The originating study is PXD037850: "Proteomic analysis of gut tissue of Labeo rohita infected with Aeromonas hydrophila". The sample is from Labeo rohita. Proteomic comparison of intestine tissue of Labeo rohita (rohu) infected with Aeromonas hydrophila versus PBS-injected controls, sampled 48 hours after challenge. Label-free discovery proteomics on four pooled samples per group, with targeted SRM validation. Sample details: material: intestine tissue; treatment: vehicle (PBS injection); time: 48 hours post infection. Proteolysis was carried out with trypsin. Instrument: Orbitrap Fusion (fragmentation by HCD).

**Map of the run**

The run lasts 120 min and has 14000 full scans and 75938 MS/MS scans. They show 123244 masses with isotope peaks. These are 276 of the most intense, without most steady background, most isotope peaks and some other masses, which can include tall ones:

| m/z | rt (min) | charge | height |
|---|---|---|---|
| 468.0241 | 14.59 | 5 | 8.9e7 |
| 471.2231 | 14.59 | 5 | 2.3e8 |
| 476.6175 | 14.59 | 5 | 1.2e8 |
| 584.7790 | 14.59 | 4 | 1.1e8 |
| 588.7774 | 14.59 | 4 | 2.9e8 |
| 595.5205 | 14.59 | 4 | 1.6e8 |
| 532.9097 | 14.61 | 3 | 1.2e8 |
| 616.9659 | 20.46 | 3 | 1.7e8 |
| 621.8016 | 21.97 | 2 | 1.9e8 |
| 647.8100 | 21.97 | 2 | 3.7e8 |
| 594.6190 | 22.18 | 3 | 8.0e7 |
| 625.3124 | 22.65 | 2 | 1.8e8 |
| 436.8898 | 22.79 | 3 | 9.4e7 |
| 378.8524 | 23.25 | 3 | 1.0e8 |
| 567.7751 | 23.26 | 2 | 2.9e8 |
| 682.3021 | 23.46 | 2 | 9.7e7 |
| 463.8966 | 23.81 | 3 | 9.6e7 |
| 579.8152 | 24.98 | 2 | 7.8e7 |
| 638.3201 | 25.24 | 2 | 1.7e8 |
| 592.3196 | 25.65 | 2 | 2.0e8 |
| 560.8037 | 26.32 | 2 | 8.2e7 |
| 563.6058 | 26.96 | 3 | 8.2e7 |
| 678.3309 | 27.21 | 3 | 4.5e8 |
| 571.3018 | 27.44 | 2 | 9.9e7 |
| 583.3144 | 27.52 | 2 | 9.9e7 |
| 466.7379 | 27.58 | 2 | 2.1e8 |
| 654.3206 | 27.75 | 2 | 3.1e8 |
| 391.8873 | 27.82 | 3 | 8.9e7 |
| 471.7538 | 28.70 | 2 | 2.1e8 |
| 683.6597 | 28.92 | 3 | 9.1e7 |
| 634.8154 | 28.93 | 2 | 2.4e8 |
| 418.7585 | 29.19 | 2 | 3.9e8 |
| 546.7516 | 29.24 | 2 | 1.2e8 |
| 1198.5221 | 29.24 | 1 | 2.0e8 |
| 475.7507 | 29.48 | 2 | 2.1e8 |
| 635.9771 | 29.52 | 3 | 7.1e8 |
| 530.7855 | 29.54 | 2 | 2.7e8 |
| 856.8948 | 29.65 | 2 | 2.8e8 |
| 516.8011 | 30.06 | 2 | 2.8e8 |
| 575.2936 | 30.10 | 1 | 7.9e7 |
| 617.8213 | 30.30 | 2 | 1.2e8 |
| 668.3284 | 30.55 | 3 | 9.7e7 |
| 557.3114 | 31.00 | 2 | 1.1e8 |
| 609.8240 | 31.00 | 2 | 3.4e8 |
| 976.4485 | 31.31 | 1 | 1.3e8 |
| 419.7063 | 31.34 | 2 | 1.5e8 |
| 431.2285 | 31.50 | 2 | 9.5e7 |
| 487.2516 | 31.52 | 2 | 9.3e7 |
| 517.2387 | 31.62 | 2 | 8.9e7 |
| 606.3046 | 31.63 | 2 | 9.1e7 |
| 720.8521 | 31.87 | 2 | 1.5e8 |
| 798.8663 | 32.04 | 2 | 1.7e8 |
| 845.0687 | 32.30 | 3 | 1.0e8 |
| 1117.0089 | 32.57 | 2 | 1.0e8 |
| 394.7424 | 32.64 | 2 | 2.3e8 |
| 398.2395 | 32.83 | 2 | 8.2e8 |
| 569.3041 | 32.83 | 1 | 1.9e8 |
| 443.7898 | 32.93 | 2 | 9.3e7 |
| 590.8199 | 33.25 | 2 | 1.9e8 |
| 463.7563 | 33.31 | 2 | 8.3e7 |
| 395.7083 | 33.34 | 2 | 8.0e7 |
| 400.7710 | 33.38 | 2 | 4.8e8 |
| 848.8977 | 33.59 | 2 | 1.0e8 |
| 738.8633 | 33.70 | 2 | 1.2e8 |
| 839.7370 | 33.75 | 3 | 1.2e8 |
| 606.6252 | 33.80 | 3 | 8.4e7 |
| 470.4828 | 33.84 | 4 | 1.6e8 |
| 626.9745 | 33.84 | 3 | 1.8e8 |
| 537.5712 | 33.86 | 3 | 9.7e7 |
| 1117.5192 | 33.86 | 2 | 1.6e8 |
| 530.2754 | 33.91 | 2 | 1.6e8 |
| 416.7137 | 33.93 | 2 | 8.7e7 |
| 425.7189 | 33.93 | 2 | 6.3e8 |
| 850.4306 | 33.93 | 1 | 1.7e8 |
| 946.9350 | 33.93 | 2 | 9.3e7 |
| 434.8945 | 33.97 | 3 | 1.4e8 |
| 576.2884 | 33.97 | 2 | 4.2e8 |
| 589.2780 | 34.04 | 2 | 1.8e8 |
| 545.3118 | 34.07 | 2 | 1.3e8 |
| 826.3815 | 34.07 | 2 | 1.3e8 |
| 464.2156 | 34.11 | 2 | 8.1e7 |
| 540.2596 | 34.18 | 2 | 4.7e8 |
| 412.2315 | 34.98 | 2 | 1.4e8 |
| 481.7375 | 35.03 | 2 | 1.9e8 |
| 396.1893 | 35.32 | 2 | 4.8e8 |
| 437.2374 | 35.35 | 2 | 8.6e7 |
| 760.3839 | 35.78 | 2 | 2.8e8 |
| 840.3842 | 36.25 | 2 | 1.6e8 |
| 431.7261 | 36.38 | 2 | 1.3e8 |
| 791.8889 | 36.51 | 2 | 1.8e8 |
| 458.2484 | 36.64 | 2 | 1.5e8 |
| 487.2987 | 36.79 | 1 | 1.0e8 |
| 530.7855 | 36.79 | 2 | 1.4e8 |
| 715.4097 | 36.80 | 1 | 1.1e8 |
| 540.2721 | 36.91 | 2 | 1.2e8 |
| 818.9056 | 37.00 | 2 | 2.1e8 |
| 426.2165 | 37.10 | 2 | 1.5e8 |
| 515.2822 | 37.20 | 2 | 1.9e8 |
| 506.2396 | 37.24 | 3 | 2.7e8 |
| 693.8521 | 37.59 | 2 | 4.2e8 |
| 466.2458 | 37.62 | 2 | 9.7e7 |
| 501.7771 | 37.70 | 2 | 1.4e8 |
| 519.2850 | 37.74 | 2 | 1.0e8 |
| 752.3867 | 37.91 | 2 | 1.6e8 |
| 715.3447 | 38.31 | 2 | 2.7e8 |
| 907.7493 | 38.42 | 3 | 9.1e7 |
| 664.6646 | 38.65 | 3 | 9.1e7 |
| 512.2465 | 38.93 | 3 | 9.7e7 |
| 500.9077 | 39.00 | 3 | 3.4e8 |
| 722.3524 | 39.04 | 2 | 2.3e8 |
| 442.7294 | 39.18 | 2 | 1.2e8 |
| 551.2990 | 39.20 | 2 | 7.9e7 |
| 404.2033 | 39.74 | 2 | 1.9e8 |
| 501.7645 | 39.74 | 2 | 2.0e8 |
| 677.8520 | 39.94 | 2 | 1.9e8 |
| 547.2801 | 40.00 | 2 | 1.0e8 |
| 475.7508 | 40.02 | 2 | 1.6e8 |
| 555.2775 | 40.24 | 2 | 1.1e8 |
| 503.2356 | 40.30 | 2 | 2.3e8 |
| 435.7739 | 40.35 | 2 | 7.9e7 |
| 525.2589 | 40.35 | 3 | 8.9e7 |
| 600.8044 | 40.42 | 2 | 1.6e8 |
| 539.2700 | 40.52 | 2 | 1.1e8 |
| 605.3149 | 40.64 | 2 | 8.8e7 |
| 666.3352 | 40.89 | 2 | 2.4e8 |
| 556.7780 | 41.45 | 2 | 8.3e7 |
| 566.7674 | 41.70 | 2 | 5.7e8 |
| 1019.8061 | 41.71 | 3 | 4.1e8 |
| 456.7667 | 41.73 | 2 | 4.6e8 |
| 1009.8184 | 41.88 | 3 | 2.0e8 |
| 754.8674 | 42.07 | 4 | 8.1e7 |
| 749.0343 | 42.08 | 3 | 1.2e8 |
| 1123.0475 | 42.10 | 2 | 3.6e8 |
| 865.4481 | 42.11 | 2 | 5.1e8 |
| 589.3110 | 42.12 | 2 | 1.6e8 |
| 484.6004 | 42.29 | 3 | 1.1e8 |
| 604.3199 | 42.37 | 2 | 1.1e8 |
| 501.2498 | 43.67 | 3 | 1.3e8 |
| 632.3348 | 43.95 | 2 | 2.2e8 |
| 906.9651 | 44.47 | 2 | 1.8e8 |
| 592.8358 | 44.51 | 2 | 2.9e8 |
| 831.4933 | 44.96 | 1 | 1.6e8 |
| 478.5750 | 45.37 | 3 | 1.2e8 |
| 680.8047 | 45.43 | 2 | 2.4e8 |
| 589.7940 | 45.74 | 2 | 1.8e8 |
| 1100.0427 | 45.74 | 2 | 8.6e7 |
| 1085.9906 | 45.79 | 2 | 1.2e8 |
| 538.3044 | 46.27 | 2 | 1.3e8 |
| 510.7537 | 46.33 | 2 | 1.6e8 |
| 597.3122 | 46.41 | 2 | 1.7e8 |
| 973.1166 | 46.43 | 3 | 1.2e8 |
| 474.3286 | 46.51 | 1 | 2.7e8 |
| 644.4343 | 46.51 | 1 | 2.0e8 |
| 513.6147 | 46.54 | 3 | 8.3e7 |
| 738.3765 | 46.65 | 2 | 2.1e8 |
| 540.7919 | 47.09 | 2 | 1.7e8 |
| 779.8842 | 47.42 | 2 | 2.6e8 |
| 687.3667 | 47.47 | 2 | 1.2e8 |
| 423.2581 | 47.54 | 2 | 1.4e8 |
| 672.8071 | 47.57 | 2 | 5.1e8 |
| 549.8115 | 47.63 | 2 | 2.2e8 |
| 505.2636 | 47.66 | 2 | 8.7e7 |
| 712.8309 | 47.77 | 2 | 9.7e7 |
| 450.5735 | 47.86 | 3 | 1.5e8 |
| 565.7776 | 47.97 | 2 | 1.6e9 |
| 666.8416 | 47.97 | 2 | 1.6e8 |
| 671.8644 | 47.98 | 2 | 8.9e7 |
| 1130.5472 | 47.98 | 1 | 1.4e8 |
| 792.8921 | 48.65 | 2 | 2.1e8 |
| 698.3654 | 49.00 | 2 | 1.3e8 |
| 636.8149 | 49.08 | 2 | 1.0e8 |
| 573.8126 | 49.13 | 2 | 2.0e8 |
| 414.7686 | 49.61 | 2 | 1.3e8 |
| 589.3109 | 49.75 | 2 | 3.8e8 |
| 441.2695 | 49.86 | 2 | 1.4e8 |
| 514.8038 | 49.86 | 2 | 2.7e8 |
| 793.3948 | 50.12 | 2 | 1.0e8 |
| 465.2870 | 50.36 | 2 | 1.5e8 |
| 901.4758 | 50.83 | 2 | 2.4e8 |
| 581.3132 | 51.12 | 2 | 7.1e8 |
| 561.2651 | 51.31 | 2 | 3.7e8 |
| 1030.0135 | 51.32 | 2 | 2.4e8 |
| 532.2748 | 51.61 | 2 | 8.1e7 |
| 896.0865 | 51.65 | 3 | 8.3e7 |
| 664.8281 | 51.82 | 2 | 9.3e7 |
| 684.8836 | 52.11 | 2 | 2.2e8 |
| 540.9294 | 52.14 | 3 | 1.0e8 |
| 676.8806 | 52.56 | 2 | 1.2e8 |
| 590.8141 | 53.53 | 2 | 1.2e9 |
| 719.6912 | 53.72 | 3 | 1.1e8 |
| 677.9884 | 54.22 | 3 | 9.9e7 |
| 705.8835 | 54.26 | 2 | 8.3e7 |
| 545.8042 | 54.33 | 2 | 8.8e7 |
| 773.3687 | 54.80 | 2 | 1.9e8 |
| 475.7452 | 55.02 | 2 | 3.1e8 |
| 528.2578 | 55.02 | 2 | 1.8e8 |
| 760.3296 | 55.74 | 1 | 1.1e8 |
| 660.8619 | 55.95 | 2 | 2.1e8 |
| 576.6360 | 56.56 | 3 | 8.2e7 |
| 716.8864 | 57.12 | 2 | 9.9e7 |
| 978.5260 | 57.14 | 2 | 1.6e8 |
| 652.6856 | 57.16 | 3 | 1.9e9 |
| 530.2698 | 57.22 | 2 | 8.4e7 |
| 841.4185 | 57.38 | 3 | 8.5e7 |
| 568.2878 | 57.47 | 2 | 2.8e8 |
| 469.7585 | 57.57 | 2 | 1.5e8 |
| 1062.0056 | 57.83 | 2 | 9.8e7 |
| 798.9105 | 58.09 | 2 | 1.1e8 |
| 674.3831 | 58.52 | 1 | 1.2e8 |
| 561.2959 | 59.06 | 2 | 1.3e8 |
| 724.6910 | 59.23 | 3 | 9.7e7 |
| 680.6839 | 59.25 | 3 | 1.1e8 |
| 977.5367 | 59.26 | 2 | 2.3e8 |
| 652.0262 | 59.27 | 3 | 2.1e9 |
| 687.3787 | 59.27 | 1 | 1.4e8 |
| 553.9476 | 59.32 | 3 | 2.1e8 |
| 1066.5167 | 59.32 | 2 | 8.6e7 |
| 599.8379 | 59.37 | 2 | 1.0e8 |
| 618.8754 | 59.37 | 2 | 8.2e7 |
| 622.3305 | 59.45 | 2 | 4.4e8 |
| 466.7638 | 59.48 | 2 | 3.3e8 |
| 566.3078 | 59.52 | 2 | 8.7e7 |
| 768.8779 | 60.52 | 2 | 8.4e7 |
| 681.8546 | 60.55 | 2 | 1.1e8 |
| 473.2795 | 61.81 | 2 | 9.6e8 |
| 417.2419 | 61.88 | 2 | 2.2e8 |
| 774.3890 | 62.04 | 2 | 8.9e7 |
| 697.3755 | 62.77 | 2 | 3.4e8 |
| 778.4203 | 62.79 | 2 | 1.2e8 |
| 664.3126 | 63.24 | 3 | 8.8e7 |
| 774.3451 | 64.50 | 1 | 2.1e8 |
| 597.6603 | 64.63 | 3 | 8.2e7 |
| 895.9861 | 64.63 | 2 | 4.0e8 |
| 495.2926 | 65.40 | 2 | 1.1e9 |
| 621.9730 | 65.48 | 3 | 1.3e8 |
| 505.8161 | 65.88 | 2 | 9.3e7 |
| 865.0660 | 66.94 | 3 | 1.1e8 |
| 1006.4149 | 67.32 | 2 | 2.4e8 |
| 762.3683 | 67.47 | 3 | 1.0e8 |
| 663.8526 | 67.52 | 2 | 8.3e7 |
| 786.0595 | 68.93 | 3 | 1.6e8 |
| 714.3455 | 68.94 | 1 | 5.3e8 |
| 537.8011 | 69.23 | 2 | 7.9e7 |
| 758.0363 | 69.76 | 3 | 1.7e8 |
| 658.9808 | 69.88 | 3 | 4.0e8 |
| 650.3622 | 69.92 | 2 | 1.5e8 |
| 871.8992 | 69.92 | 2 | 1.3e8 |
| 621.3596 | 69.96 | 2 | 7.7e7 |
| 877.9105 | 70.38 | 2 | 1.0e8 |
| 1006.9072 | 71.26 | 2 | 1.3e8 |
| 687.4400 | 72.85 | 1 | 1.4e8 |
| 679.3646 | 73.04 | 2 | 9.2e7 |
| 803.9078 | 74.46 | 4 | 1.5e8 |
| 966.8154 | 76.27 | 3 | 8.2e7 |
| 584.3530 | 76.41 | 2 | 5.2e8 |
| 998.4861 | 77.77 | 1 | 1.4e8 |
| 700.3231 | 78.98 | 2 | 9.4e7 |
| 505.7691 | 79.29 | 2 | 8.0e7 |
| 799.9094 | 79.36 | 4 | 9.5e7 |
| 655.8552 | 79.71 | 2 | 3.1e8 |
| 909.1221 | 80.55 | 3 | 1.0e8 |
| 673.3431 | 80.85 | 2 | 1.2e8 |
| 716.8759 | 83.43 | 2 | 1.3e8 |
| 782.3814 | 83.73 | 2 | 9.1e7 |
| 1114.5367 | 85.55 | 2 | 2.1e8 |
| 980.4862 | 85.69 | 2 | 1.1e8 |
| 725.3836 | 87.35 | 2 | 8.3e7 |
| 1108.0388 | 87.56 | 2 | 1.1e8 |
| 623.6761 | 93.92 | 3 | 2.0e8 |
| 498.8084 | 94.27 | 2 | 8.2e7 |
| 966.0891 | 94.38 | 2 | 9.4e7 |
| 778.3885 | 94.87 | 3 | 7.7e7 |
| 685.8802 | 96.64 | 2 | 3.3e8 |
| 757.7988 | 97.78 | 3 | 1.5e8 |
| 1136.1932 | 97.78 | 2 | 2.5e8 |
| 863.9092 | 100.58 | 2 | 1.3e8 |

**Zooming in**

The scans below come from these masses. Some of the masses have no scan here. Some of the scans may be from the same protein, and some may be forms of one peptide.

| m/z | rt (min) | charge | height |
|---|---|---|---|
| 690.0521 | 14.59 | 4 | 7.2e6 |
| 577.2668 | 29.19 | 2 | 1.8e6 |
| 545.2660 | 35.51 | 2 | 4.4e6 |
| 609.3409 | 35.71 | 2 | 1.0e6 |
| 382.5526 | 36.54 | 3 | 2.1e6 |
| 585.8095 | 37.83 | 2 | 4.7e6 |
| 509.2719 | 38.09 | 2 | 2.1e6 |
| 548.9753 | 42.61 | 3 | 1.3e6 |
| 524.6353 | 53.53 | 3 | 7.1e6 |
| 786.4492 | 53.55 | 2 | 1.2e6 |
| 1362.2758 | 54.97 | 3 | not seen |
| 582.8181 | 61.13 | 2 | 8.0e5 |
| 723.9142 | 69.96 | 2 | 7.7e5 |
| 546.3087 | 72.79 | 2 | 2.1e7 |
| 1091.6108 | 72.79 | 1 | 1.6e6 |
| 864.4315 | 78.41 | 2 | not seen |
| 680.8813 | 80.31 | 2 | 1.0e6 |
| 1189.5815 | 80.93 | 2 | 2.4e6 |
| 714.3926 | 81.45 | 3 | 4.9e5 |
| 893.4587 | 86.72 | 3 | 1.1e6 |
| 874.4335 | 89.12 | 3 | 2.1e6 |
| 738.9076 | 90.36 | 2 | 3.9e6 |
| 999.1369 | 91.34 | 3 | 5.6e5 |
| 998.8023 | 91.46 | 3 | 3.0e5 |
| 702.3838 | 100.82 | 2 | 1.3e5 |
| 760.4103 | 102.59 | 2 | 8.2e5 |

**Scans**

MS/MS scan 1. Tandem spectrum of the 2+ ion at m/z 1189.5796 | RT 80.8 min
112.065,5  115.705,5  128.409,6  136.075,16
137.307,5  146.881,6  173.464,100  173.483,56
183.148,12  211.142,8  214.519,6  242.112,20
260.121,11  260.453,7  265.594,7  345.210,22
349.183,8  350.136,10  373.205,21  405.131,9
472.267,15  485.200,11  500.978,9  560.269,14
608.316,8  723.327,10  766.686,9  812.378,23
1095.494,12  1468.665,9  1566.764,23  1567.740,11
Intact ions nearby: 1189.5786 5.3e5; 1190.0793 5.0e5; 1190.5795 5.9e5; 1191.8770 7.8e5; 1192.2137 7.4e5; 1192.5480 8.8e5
Top candidate: unidentified

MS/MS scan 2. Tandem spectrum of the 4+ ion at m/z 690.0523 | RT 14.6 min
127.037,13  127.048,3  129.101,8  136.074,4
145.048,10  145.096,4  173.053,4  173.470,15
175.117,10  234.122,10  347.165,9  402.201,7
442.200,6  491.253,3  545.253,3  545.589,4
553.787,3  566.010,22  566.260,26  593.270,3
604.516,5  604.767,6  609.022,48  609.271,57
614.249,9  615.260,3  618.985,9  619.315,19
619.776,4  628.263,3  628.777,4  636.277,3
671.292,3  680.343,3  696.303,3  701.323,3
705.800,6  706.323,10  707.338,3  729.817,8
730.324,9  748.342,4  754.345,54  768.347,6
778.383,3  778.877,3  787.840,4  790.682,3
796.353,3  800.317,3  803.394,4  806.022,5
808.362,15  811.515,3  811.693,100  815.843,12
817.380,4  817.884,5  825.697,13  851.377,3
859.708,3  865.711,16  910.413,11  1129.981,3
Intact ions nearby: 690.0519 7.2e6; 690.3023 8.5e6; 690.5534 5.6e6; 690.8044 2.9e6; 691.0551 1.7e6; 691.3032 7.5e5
Top candidate: not identified

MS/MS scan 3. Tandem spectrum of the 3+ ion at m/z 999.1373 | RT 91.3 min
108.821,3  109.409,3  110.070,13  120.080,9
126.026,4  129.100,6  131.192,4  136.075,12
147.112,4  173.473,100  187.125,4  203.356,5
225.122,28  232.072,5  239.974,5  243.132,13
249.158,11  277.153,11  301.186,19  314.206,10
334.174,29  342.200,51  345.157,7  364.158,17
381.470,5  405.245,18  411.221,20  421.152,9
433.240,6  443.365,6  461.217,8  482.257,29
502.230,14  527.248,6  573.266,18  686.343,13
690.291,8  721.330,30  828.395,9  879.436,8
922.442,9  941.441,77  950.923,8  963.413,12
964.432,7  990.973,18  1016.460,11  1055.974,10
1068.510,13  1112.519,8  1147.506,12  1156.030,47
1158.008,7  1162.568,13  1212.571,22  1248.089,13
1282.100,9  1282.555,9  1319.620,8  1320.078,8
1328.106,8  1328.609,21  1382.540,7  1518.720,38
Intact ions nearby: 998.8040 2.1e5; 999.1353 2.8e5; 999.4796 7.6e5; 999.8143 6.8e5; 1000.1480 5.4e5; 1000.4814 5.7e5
Top candidate: YLGVPGDKEYC(cam)ITSDDLFSLPYC(cam)PGK via the M+1 peak
Probability: 90%
Other possibilities: none close
Protein: thioredoxin-disulfide reductase (NADPH) (ROHU_016128, A0A498NL18)
Fragment assignments:
imm F 120.080
y1-H2O+ 129.100
imm Y 136.075
y1+ 147.112
a2+ 249.158
b2+ 277.153
y3+ 301.186
b3+ 334.174
a4+ 405.245
b4+ 433.240
y4+ 461.217
y6+ 721.330
y9+ 1068.510
b11+ 1282.555

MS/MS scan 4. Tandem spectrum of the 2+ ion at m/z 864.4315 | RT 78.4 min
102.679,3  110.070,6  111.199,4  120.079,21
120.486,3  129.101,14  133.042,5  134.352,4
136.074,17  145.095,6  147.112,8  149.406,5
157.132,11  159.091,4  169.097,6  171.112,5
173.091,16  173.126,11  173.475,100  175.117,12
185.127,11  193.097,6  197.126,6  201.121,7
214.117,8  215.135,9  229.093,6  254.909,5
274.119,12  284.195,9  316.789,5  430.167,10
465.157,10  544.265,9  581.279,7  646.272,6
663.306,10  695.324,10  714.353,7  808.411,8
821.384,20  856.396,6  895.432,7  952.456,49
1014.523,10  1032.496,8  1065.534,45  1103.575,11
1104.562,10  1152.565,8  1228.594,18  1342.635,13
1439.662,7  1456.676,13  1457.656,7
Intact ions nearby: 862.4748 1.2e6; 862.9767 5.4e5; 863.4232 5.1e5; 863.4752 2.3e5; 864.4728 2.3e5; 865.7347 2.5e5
Top candidate: TAVNNYIGSLNWGYR
Probability: 99%
Other possibilities: none close
Protein: thioredoxin-disulfide reductase (NADPH) (ROHU_016128, A0A498NL18)
Fragment assignments:
imm Y 136.074
a2+ 145.095
imm W 159.091
b2+ 173.091
y1+ 175.117
y4+ 581.279
b6-NH3+ 646.272
b6+ 663.306
y5+ 695.324
y6+ 808.411
y7+ 895.432
y8+ 952.456
y9+ 1065.534
y10+ 1228.594
y11+ 1342.635
y12-NH3+ 1439.662
y12+ 1456.676

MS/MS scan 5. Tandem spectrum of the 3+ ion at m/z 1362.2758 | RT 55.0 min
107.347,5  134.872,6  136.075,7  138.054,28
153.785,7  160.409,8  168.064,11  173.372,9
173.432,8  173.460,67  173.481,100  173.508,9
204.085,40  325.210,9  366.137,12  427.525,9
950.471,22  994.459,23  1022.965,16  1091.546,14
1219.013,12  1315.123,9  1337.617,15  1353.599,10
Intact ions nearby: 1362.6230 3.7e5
Top candidate: none found

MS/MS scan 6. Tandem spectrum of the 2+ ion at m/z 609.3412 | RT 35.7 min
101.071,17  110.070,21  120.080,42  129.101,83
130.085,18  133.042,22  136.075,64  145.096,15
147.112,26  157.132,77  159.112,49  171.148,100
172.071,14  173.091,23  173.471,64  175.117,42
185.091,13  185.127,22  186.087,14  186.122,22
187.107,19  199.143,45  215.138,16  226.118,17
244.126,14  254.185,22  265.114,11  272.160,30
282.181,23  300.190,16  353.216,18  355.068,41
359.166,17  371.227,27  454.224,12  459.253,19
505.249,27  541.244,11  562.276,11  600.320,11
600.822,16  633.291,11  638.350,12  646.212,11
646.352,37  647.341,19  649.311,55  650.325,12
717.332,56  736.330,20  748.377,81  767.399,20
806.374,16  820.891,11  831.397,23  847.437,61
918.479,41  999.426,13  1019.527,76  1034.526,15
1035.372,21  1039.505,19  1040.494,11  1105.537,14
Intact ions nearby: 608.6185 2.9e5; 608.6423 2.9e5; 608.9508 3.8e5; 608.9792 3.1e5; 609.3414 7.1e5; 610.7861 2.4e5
Top candidate: VVTAVVSNAETK
Probability: 99%
Other possibilities: none close
Protein: CD97 antigen-like protein (ROHU_034057, A0A498L7N7)
Fragment assignments:
y1-H2O+ 129.101
y1-NH3+ 130.085
y1+ 147.112
a2+ 171.148
b2+ 199.143
internal VTA 272.160
b3-H2O+ 282.181
b3+ 300.190
b4-H2O+ 353.216
b4+ 371.227
y5+ 562.276
p-NH3++ 600.822
y6+ 649.311
y7+ 748.377
y8+ 847.437
y9+ 918.479
y10+ 1019.527

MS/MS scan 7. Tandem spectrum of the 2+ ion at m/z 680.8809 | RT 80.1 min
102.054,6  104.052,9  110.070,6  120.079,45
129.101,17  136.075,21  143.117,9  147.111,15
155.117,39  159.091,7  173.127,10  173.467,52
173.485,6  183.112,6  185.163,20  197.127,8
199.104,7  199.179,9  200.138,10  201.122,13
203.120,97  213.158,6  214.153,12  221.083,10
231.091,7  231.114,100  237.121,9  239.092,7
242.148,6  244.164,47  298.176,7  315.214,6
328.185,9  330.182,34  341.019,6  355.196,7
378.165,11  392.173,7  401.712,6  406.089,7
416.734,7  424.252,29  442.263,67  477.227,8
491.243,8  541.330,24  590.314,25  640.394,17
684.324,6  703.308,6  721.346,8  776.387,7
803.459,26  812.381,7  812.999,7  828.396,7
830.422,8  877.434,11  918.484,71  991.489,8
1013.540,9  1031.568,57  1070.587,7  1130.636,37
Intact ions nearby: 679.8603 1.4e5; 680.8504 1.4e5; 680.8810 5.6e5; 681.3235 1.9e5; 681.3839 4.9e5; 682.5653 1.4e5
Top candidate: VMVLDYVVPTPK
Probability: 99%
Other possibilities: none close
Protein: thioredoxin-disulfide reductase (NADPH) (ROHU_016128, A0A498NL18)
Fragment assignments:
imm M 104.052
y1-H2O+ 129.101
imm Y 136.075
y1+ 147.111
internal VL-CO 185.163
internal VP 197.127
internal PT 199.104
a2+ 203.120
internal VL 213.158
b2+ 231.114
y2+ 244.164
internal VPT 298.176
y3-NH3+ 328.185
b3+ 330.182
internal DYV 378.165
y4-H2O+ 424.252
y4+ 442.263
internal DYVV 477.227
internal VLDY 491.243
y5+ 541.330
y6+ 640.394
b6+ 721.346
y7+ 803.459
y8+ 918.484
y9+ 1031.568
y10+ 1130.636

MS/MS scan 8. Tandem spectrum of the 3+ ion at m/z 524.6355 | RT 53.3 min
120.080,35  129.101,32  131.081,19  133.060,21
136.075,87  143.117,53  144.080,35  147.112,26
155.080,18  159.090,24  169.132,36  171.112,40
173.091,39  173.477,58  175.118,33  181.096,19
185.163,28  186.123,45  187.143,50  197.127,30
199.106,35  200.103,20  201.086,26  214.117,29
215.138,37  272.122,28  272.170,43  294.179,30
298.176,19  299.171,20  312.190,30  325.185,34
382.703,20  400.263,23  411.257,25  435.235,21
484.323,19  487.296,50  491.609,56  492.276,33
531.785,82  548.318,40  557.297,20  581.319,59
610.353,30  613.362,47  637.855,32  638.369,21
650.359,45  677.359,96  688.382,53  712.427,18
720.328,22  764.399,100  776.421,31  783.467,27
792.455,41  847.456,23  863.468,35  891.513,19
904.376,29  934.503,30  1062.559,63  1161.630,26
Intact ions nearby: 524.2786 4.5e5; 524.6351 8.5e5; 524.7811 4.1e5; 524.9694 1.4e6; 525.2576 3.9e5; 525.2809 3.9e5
Top candidate: VPTLVGAAVNYSKPR
Probability: 99%
Other possibilities: none close
Protein: ATP synthase subunit g (H4Q32_002943, A0ABQ8MPQ5)
Fragment assignments:
imm Y 136.075
a2+ 169.132
y1+ 175.118
b2+ 197.127
internal GAA 200.103
y2+ 272.170
internal PTL-H2O 294.179
b3+ 298.176
internal VGAA 299.171
internal PTL 312.190
y6++ 382.703
y3+ 400.263
b4+ 411.257
y4+ 487.296
y14+++ 491.609
y10++ 531.785
y11++ 581.319
y12++ 637.855
y5+ 650.359
y13++ 688.382
y6+ 764.399
y7+ 863.468
y8+ 934.503
y10+ 1062.559
y11+ 1161.630

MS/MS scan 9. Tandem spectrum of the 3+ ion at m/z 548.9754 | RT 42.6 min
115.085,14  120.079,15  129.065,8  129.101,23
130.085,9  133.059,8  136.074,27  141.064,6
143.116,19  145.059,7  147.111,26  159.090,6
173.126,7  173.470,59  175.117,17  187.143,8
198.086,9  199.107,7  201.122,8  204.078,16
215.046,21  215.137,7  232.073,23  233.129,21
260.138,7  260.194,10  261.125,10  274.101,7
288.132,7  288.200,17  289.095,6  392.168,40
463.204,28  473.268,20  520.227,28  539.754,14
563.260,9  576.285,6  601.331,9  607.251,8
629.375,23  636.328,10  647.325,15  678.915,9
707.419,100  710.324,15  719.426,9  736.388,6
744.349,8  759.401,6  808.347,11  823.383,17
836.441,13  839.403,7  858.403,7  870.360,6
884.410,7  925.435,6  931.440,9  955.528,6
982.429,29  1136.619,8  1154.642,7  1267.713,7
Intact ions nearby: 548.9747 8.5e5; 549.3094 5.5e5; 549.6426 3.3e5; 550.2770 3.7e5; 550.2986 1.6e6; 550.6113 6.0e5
Top candidate: AC(cam)GVSRPVVATSVTIK
Probability: 90%
Other possibilities: none close
Protein: NHP2-like protein 1 (H4Q32_016829, A0ABQ8M7L4)
Fragment assignments:
y1-H2O+ 129.101
y1-NH3+ 130.085
y1+ 147.111
a2+ 204.078
b2+ 232.073
y2+ 260.194
b3+ 289.095
y12++ 629.375
y13++ 678.915
y14++ 707.419
b7-H2O+ 710.324
y7+ 719.426

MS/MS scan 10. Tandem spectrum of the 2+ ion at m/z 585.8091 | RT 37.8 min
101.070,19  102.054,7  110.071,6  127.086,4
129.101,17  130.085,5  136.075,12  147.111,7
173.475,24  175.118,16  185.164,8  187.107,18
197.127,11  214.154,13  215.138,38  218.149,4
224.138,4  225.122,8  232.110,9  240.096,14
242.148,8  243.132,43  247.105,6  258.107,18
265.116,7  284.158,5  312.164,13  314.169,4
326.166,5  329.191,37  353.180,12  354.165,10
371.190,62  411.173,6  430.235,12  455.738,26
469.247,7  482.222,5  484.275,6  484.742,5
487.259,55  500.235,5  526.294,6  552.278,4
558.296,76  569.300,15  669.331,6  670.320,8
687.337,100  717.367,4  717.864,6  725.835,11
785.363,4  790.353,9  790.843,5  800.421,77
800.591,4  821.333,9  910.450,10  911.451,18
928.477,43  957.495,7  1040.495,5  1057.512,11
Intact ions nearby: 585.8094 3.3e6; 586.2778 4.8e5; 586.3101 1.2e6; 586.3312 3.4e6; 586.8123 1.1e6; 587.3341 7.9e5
Top candidate: IEQLEAGTPGR
Probability: 99%
Other possibilities: none close
Protein: thioredoxin-disulfide reductase (NADPH) (ROHU_016128, A0A498NL18)
Fragment assignments:
imm Q 101.070
imm E 102.054
y1+ 175.118
internal QL-CO 214.154
a2+ 215.138
b2-H2O+ 225.122
internal EQ-H2O 240.096
internal QL 242.148
b2+ 243.132
internal EQ 258.107
y3-NH3+ 312.164
internal LEA 314.169
y3+ 329.191
b3-H2O+ 353.180
b3-NH3+ 354.165
b3+ 371.190
y4+ 430.235
y9-H2O++ 455.738
y5-H2O+ 469.247
b4+ 484.275
y5+ 487.259
internal EQLE 500.235
y6+ 558.296
y7-H2O+ 669.331
y7+ 687.337
y8+ 800.421
y9-NH3+ 911.451
y9+ 928.477
y10-NH3+ 1040.495
y10+ 1057.512

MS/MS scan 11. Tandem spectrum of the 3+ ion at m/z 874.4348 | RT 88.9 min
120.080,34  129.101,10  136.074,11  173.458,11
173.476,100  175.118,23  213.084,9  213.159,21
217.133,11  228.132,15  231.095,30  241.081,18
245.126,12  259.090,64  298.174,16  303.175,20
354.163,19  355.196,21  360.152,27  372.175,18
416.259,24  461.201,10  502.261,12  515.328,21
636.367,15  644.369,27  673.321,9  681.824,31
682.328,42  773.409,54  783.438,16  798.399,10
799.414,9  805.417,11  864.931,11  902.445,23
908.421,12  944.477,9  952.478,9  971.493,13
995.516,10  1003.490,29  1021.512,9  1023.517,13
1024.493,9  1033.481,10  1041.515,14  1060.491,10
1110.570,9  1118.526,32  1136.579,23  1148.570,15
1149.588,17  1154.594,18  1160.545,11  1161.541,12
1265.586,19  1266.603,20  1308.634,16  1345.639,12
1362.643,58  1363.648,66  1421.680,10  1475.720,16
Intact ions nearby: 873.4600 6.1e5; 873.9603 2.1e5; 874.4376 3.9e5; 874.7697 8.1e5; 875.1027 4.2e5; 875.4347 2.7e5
Top candidate: not identified

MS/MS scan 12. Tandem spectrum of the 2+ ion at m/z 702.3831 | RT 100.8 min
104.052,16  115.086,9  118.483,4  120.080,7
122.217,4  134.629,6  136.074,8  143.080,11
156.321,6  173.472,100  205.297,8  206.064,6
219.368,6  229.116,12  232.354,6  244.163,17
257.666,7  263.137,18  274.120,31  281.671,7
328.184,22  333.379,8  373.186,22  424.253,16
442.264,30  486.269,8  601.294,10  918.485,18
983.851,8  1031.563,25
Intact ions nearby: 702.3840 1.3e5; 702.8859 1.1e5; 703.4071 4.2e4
Relative to scan 7, this peptide measures about 43.00 Da heavier. Shared peaks include scan 7's y2+, y4+, y8+ and y9+. Shifted by that mass: scan 7's b2+ to 274.120, b3+ to 373.186.
Top candidate: (carb)-VMVLDYVVPTPK
Probability: 90%
Other possibilities: none close
Protein: thioredoxin-disulfide reductase (NADPH) (ROHU_016128, A0A498NL18)
Fragment assignments:
imm M 104.052
a1+ 115.086
imm Y 136.074
b1+ 143.080
internal LD 229.116
y2+ 244.163
internal YV 263.137
b2+ 274.120
y3-NH3+ 328.184
b3+ 373.186
y4-H2O+ 424.253
y4+ 442.264
b4+ 486.269
b5+ 601.294
y8+ 918.485
y9+ 1031.563

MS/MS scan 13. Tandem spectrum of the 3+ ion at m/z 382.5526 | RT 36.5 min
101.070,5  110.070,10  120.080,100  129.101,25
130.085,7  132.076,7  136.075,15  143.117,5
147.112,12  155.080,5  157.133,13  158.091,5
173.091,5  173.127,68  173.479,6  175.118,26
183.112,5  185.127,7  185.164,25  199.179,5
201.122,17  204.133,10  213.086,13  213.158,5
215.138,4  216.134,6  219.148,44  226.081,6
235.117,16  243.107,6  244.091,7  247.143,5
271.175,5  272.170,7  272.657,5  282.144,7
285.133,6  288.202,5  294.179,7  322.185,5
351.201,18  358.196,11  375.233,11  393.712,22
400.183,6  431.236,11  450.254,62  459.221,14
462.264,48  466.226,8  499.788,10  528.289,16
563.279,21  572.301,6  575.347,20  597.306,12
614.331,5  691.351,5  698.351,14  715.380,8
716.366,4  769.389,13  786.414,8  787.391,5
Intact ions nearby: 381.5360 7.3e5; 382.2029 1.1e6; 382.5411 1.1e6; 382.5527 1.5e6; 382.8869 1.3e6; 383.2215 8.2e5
Top candidate: FVLATGERPR
Probability: 99%
Other possibilities: none close
Protein: thioredoxin-disulfide reductase (NADPH) (ROHU_016128, A0A498NL18)
Fragment assignments:
imm F 120.080
y1-NH3+ 158.091
y1+ 175.118
a2+ 219.148
b2+ 247.143
y2+ 272.170
y6++ 358.196
y7++ 393.712
y8++ 450.254
y9++ 499.788
y5-NH3+ 597.306
y5+ 614.331
y6-NH3+ 698.351
y6+ 715.380
y7-NH3+ 769.389
y7+ 786.414

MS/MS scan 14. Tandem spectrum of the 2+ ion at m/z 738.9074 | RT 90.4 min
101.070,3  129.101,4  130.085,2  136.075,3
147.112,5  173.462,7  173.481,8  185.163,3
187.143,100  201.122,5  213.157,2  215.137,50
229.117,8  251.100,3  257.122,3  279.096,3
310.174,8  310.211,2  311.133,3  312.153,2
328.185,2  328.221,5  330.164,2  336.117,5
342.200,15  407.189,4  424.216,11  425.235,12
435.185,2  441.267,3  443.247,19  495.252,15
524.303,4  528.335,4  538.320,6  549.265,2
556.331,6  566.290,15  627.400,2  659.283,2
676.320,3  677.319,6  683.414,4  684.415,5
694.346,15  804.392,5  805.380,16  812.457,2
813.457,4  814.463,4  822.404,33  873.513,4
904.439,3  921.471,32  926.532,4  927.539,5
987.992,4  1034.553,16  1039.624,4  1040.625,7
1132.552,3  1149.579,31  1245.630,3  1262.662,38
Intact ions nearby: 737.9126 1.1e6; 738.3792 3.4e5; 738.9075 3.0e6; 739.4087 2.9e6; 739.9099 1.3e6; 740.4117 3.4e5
Top candidate: TILDLVQQAANYK
Probability: 99%
Other possibilities: none close
Protein: NHP2-like protein 1 (H4Q32_016829, A0ABQ8M7L4)
Fragment assignments:
imm Q 101.070
y1-H2O+ 129.101
y1-NH3+ 130.085
imm Y 136.075
y1+ 147.112
internal LV-CO 185.163
a2+ 187.143
internal LD-CO 201.122
internal LV 213.157
b2+ 215.137
internal LD 229.117
internal QQ 257.122
y2+ 310.174
b3-H2O+ 310.211
internal DLV 328.185
b3+ 328.221
internal ILD 342.200
y3-NH3+ 407.189
y3+ 424.216
b4-H2O+ 425.235
internal LDLV 441.267
b4+ 443.247
y4+ 495.252
a5+ 528.335
b5-H2O+ 538.320
y5-NH3+ 549.265
b5+ 556.331
y5+ 566.290
y6-NH3+ 677.319
y6+ 694.346
y7-NH3+ 805.380
y7+ 822.404
y8-NH3+ 904.439
y8+ 921.471
y9+ 1034.553
y10-NH3+ 1132.552
y10+ 1149.579
y11-NH3+ 1245.630
y11+ 1262.662

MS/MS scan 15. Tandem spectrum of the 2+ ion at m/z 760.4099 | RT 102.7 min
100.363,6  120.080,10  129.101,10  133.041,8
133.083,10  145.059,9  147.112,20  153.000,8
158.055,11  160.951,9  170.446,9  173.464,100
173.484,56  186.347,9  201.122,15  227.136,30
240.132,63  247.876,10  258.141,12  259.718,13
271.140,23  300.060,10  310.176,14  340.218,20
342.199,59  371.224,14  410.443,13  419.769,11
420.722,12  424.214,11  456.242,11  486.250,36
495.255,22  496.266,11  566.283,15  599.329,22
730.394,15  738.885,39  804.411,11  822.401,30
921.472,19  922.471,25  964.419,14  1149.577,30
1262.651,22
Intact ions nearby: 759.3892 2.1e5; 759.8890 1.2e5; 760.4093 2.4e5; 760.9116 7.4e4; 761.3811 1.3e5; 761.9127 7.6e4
Relative to scan 14, this peptide measures about 43.00 Da heavier. Recurring here: scan 14's y2+, y3+, y4+, y5+, y7+, y8+, y10+ and y11+. Shifted by that mass: that scan's b2+ to 258.141, b3+ to 371.224, b4+ to 486.250, b5+ to 599.329.
Top candidate: (carb)-TILDLVQQAANYK
Probability: 90%
Other possibilities: none close
Protein: NHP2-like protein 1 (H4Q32_016829, A0ABQ8M7L4)
Fragment assignments:
y1-H2O+ 129.101
b1+ 145.059
y1+ 147.112
b2-H2O+ 240.132
b2+ 258.141
y2+ 310.176
internal ILD 342.199
b3+ 371.224
y3+ 424.214
internal DLVQ 456.242
b4+ 486.250
y4+ 495.255
y5+ 566.283
b5+ 599.329
y7+ 822.401
y8+ 921.472
y10+ 1149.577
y11+ 1262.651

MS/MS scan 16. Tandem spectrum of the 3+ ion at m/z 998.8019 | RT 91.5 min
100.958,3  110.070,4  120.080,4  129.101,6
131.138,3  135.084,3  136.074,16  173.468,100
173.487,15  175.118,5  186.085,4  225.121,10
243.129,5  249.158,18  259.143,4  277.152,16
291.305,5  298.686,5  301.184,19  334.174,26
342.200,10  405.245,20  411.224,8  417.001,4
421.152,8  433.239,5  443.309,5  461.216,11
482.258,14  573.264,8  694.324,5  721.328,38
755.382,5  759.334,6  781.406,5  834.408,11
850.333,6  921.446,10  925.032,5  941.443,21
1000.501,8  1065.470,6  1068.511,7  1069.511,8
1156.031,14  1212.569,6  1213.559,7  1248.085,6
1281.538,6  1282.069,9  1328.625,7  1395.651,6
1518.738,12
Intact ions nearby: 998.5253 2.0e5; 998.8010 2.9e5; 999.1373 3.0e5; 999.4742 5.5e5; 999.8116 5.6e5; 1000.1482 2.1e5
Top candidate: YLGVPGDKEYC(cam)ITSDDLFSLPYC(cam)PGK
Probability: 90%
Other possibilities: none close
Protein: thioredoxin-disulfide reductase (NADPH) (ROHU_016128, A0A498NL18)
Fragment assignments:
imm F 120.080
y1-H2O+ 129.101
imm Y 136.074
a2+ 249.158
b2-H2O+ 259.143
b2+ 277.152
y3+ 301.184
b3+ 334.174
a4+ 405.245
internal PYC(cam) 421.152
b4+ 433.239
y4+ 461.216
y6+ 721.328
y7+ 834.408
y8+ 921.446
y9+ 1068.511
y9+ M+1 1069.511
b12+ 1395.651

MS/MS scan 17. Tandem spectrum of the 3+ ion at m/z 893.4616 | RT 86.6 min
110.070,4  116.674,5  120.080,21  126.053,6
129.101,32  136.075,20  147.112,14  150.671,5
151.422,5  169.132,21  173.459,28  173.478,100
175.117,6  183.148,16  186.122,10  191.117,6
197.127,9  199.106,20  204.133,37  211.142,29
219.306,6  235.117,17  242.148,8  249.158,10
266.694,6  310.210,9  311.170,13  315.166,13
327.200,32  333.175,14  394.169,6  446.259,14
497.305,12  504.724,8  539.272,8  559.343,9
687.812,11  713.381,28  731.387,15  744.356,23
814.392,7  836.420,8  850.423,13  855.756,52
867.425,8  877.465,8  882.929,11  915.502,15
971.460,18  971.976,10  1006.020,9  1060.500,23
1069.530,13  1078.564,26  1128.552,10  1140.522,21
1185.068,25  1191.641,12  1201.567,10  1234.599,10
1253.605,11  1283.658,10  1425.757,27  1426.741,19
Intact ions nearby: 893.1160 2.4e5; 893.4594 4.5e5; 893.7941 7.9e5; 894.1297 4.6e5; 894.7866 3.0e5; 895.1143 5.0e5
Top candidate: IPVNDEEQTNIPHIYAIGDILEGK
Probability: 99%
Other possibilities: none close
Protein: thioredoxin-disulfide reductase (NADPH) (ROHU_016128, A0A498NL18)
Fragment assignments:
imm H 110.070
y1-H2O+ 129.101
imm Y 136.075
y1+ 147.112
internal PV-CO 169.132
a2+ 183.148
y2-H2O+ 186.122
internal PV 197.127
y2+ 204.133
b2+ 211.142
internal PH 235.117
internal AIG 242.148
b3+ 310.210
internal PVN 311.170
y3-H2O+ 315.166
y3+ 333.175
y4+ 446.259
b5+ 539.272
y5+ 559.343
y13++ 713.381
y7+ 731.387
b13++ 744.356
y23+++ 855.756
y16++ 877.465
y9+ 915.502
y18++ 1006.020
b19++ 1060.500
y10+ 1078.564
b10+ 1140.522
y21++ 1185.068
y11+ 1191.641
y22++ 1234.599
b11+ 1253.605
y13+ 1425.757

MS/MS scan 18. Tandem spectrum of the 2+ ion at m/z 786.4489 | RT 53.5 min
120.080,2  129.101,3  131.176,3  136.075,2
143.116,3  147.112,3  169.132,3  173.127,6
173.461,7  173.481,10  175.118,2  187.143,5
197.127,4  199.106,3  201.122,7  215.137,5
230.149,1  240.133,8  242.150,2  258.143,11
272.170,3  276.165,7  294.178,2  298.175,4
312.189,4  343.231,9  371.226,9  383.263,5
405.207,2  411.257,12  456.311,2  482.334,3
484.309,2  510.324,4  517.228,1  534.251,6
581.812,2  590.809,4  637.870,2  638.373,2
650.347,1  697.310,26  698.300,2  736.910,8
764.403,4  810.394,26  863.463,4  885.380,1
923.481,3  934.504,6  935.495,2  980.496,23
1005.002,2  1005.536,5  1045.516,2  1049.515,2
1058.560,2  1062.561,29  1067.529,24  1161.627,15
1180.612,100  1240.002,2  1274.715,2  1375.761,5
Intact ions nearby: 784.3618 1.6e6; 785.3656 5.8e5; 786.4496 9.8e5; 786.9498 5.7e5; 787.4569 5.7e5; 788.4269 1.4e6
Same neutral mass as scan 8, in a different charge state and at about the same time. The peaks in common include scan 8's b4+, y1+, y2+, y6+, y7+, y8+, y10+ and y11+.
Top candidate: VPTLVGAAVNYSKPR
Probability: 99%
Other possibilities: none close
Protein: ATP synthase subunit g (H4Q32_002943, A0ABQ8MPQ5)
Fragment assignments:
imm Y 136.075
a2+ 169.132
y1+ 175.118
b2+ 197.127
internal AAV 242.150
y2+ 272.170
internal PTL-H2O 294.178
b3+ 298.175
internal PTL 312.189
internal TLVG 371.226
a4+ 383.263
b4+ 411.257
a5+ 482.334
b5+ 510.324
y14++ 736.910
y6+ 764.403
y7+ 863.463
y8+ 934.504
y9+ 1005.536
y10+ 1062.561
y11+ 1161.627
y12+ 1274.715
y13+ 1375.761

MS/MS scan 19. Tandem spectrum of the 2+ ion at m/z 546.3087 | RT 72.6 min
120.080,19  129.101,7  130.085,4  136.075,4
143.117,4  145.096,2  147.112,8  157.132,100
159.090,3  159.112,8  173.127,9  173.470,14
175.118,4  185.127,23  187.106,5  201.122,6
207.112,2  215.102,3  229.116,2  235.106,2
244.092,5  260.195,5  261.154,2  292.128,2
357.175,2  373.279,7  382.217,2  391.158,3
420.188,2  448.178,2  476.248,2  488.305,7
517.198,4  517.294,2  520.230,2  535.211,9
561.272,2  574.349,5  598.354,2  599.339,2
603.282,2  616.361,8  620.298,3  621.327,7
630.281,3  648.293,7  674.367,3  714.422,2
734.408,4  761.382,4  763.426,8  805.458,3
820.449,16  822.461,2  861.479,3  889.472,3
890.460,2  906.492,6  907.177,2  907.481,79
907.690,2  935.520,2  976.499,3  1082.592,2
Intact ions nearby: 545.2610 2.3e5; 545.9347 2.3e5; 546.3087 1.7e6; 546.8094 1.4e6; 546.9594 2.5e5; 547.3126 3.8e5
Top candidate: AISGFQDLLK
Probability: 99%
Other possibilities: none close
Protein: ATP synthase subunit g (H4Q32_002943, A0ABQ8MPQ5)
Fragment assignments:
imm F 120.080
y1-H2O+ 129.101
y1-NH3+ 130.085
y1+ 147.112
a2+ 157.132
internal IS-CO 173.127
b2+ 185.127
internal IS 201.122
internal DL 229.116
internal QD 244.092
y2+ 260.195
internal SGF 292.128
internal QDL 357.175
y3+ 373.279
y6++ 382.217
internal FQD 391.158
internal SGFQ 420.188
internal GFQD 448.178
b5+ 476.248
y4+ 488.305
y5-H2O+ 598.354
y5-NH3+ 599.339
y5+ 616.361
y6+ 763.426
y7+ 820.449
y8-H2O+ 889.472
y8-NH3+ 890.460
y8+ 907.481

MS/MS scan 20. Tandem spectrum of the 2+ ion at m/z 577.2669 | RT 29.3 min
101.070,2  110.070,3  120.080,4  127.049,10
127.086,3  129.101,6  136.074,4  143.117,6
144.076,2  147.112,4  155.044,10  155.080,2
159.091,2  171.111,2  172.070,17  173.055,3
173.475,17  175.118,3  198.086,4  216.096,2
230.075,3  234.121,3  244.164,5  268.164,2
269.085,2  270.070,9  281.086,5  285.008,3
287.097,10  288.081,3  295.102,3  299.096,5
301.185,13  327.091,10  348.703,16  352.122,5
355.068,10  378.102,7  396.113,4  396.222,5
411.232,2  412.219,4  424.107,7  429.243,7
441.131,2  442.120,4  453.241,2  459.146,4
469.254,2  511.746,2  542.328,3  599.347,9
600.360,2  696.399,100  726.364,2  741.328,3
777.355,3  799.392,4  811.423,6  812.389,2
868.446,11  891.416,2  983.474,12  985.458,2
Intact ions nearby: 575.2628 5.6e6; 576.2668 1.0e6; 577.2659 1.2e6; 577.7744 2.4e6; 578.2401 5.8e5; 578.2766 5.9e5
Top candidate: no confident match

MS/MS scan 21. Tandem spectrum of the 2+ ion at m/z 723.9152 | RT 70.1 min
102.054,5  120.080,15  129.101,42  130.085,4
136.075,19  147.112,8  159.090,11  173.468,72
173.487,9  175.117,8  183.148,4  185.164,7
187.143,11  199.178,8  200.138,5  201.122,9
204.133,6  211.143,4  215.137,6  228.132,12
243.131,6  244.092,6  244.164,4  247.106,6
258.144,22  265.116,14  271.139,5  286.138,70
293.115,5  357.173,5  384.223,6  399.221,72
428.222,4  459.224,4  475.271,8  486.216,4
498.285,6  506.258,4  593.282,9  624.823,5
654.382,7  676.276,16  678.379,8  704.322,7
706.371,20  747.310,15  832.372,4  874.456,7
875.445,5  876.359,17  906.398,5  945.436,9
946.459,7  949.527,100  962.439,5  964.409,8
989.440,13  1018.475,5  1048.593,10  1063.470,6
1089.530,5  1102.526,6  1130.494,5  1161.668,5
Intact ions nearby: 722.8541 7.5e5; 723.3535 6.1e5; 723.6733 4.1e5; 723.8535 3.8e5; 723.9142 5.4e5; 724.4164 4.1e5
Top candidate: (cam)-VELVPPTPAEIPK
Probability: 50%
Other possibilities: VE(cam)LVPPTPAEIPK - 20%
Localization is not certain.
Protein: ATP synthase subunit g (H4Q32_002943, A0ABQ8MPQ5), if the peptide is right
Fragment assignments for the leading candidate:
imm E 102.054
a1+ 129.101
y1-NH3+ 130.085
y1+ 147.112
internal IP-CO 183.148
internal IP 211.143
internal EL-CO 215.137
internal EL 243.131
y2+ 244.164
a2+ 258.144
b2+ 286.138
b3+ 399.221
y9++ 475.271
b4+ 498.285
y6+ 654.382
y9+ 949.527
y10+ 1048.593
y11+ 1161.668

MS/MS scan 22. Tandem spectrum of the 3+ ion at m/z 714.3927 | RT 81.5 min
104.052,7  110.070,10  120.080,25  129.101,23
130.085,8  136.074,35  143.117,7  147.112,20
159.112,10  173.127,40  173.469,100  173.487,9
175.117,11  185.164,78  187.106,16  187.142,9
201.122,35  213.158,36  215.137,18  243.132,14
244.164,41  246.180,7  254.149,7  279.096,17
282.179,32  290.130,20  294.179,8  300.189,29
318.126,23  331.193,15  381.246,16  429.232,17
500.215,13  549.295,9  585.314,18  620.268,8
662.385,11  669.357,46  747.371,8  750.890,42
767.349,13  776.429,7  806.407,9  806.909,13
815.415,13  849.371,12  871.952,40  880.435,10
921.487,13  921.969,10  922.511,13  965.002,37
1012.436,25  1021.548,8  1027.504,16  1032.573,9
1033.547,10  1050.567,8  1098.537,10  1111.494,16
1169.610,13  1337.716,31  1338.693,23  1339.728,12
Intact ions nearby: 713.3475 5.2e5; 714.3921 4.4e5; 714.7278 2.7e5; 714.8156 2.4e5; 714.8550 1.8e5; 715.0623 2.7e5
Top candidate: VLSVLEYPAHEQIAIFSPK
Probability: 99%
Other possibilities: none close
Protein: Aminopeptidase (ROHU_024355, A0A498MIP9)
Fragment assignments:
imm H 110.070
imm F 120.080
y1-H2O+ 129.101
y1-NH3+ 130.085
imm Y 136.074
y1+ 147.112
internal SV-CO 159.112
internal LS-CO 173.127
a2+ 185.164
internal SV 187.106
internal LS 201.122
b2+ 213.158
internal LE-CO 215.137
internal LE 243.132
y2+ 244.164
b3-H2O+ 282.179
b3+ 300.189
y3+ 331.193
b4-H2O+ 381.246
internal SVLE 429.232
y10++ 585.314
y6+ 662.385
y12++ 669.357
y13++ 750.890
y14-H2O++ 806.407
y14-NH3++ 806.909
y14++ 815.415
y15++ 871.952
y16++ 921.487
y17++ 965.002
y18++ 1021.548
y9+ 1032.573
y10+ 1169.610
y12+ 1337.716

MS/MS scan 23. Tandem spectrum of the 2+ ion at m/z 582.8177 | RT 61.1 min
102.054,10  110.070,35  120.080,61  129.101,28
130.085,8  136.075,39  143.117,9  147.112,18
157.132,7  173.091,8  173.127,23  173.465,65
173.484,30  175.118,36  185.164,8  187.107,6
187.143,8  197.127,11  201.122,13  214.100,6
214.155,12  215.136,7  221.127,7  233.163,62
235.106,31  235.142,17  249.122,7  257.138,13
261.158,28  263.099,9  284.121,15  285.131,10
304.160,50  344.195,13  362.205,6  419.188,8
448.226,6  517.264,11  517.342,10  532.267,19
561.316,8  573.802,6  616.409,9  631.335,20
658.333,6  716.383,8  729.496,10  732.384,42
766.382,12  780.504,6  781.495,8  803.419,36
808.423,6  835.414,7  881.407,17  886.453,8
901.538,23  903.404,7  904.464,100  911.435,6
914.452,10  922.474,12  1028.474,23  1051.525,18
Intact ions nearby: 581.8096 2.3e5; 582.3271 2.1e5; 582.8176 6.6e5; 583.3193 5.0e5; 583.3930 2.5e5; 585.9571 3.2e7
Top candidate: IFTATVLDER
Probability: 99%
Other possibilities: none close
Protein: Aminopeptidase (ROHU_024355, A0A498MIP9)
Fragment assignments:
imm E 102.054
imm F 120.080
internal TA 173.091
internal TV-CO 173.127
y1+ 175.118
internal TV 201.122
internal FT-CO 221.127
a2+ 233.163
internal FT 249.122
b2+ 261.158
y2+ 304.160
b3-H2O+ 344.195
b3+ 362.205
y3+ 419.188
y9-H2O++ 517.264
y4+ 532.267
p-H2O++ 573.802
y5+ 631.335
y6+ 732.384
y7+ 803.419
y8-H2O+ 886.453
y8+ 904.464
y9+ 1051.525

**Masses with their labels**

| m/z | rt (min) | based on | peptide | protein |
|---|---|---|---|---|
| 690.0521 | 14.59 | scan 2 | unknown | - |
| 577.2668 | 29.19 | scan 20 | unknown | - |
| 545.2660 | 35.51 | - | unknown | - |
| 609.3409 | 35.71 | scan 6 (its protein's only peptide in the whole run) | VVTAVVSNAETK | CD97 antigen-like protein (A0A498L7N7) (rests on one peptide) |
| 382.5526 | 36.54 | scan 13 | FVLATGERPR | thioredoxin-disulfide reductase (NADPH) (A0A498NL18) |
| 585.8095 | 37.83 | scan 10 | IEQLEAGTPGR | thioredoxin-disulfide reductase (NADPH) (A0A498NL18) |
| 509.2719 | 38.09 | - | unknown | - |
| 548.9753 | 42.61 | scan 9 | AC(cam)GVSRPVVATSVTIK | NHP2-like protein 1 (A0ABQ8M7L4) |
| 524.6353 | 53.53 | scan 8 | VPTLVGAAVNYSKPR | ATP synthase subunit g (A0ABQ8MPQ5) |
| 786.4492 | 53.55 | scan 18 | VPTLVGAAVNYSKPR | ATP synthase subunit g (A0ABQ8MPQ5) |
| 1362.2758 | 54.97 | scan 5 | unknown | - |
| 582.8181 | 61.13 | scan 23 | IFTATVLDER | Aminopeptidase (A0A498MIP9) |
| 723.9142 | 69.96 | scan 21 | (cam)-VELVPPTPAEIPK (uncertain) | ATP synthase subunit g (A0ABQ8MPQ5), if the peptide is right |
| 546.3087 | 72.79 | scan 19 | AISGFQDLLK | ATP synthase subunit g (A0ABQ8MPQ5) |
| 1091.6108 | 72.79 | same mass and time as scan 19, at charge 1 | AISGFQDLLK | ATP synthase subunit g (A0ABQ8MPQ5) |
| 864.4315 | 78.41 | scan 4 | TAVNNYIGSLNWGYR | thioredoxin-disulfide reductase (NADPH) (A0A498NL18) |
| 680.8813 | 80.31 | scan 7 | VMVLDYVVPTPK | thioredoxin-disulfide reductase (NADPH) (A0A498NL18) |
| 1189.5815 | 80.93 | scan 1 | unknown | - |
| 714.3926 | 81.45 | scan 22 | VLSVLEYPAHEQIAIFSPK | Aminopeptidase (A0A498MIP9) |
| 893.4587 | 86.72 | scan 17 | IPVNDEEQTNIPHIYAIGDILEGK | thioredoxin-disulfide reductase (NADPH) (A0A498NL18) |
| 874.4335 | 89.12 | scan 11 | unknown | - |
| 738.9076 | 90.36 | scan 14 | TILDLVQQAANYK | NHP2-like protein 1 (A0ABQ8M7L4) |
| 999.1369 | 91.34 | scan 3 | YLGVPGDKEYC(cam)ITSDDLFSLPYC(cam)PGK via the M+1 peak | thioredoxin-disulfide reductase (NADPH) (A0A498NL18) |
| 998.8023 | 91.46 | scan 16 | YLGVPGDKEYC(cam)ITSDDLFSLPYC(cam)PGK | thioredoxin-disulfide reductase (NADPH) (A0A498NL18) |
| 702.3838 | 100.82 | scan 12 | (carb)-VMVLDYVVPTPK | thioredoxin-disulfide reductase (NADPH) (A0A498NL18) |
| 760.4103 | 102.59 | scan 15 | (carb)-TILDLVQQAANYK | NHP2-like protein 1 (A0ABQ8M7L4) |

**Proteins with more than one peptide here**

- Scans 3, 4, 7, 10, 12, 13, 16 and 17: 6 peptides of thioredoxin-disulfide reductase (NADPH) (ROHU_016128, A0A498NL18). These scans cover residues 141-152, 206-220, 262-297, 361-371 and 421-444 of its 602 residues.
- Scans 8, 18 and 19: 2 peptides of ATP synthase subunit g (H4Q32_002943, A0ABQ8MPQ5). These scans cover residues 12-26 and 49-58 of its 103 residues. Scan 21 may belong here too.
- Scans 9, 14 and 15: 2 peptides of NHP2-like protein 1 (H4Q32_016829, A0ABQ8M7L4). These scans cover residues 55-67 and 126-141 of its 162 residues.
- Scans 22 and 23: 2 peptides of Aminopeptidase (ROHU_024355, A0A498MIP9). These scans cover residues 92-101 and 109-127 of its 837 residues.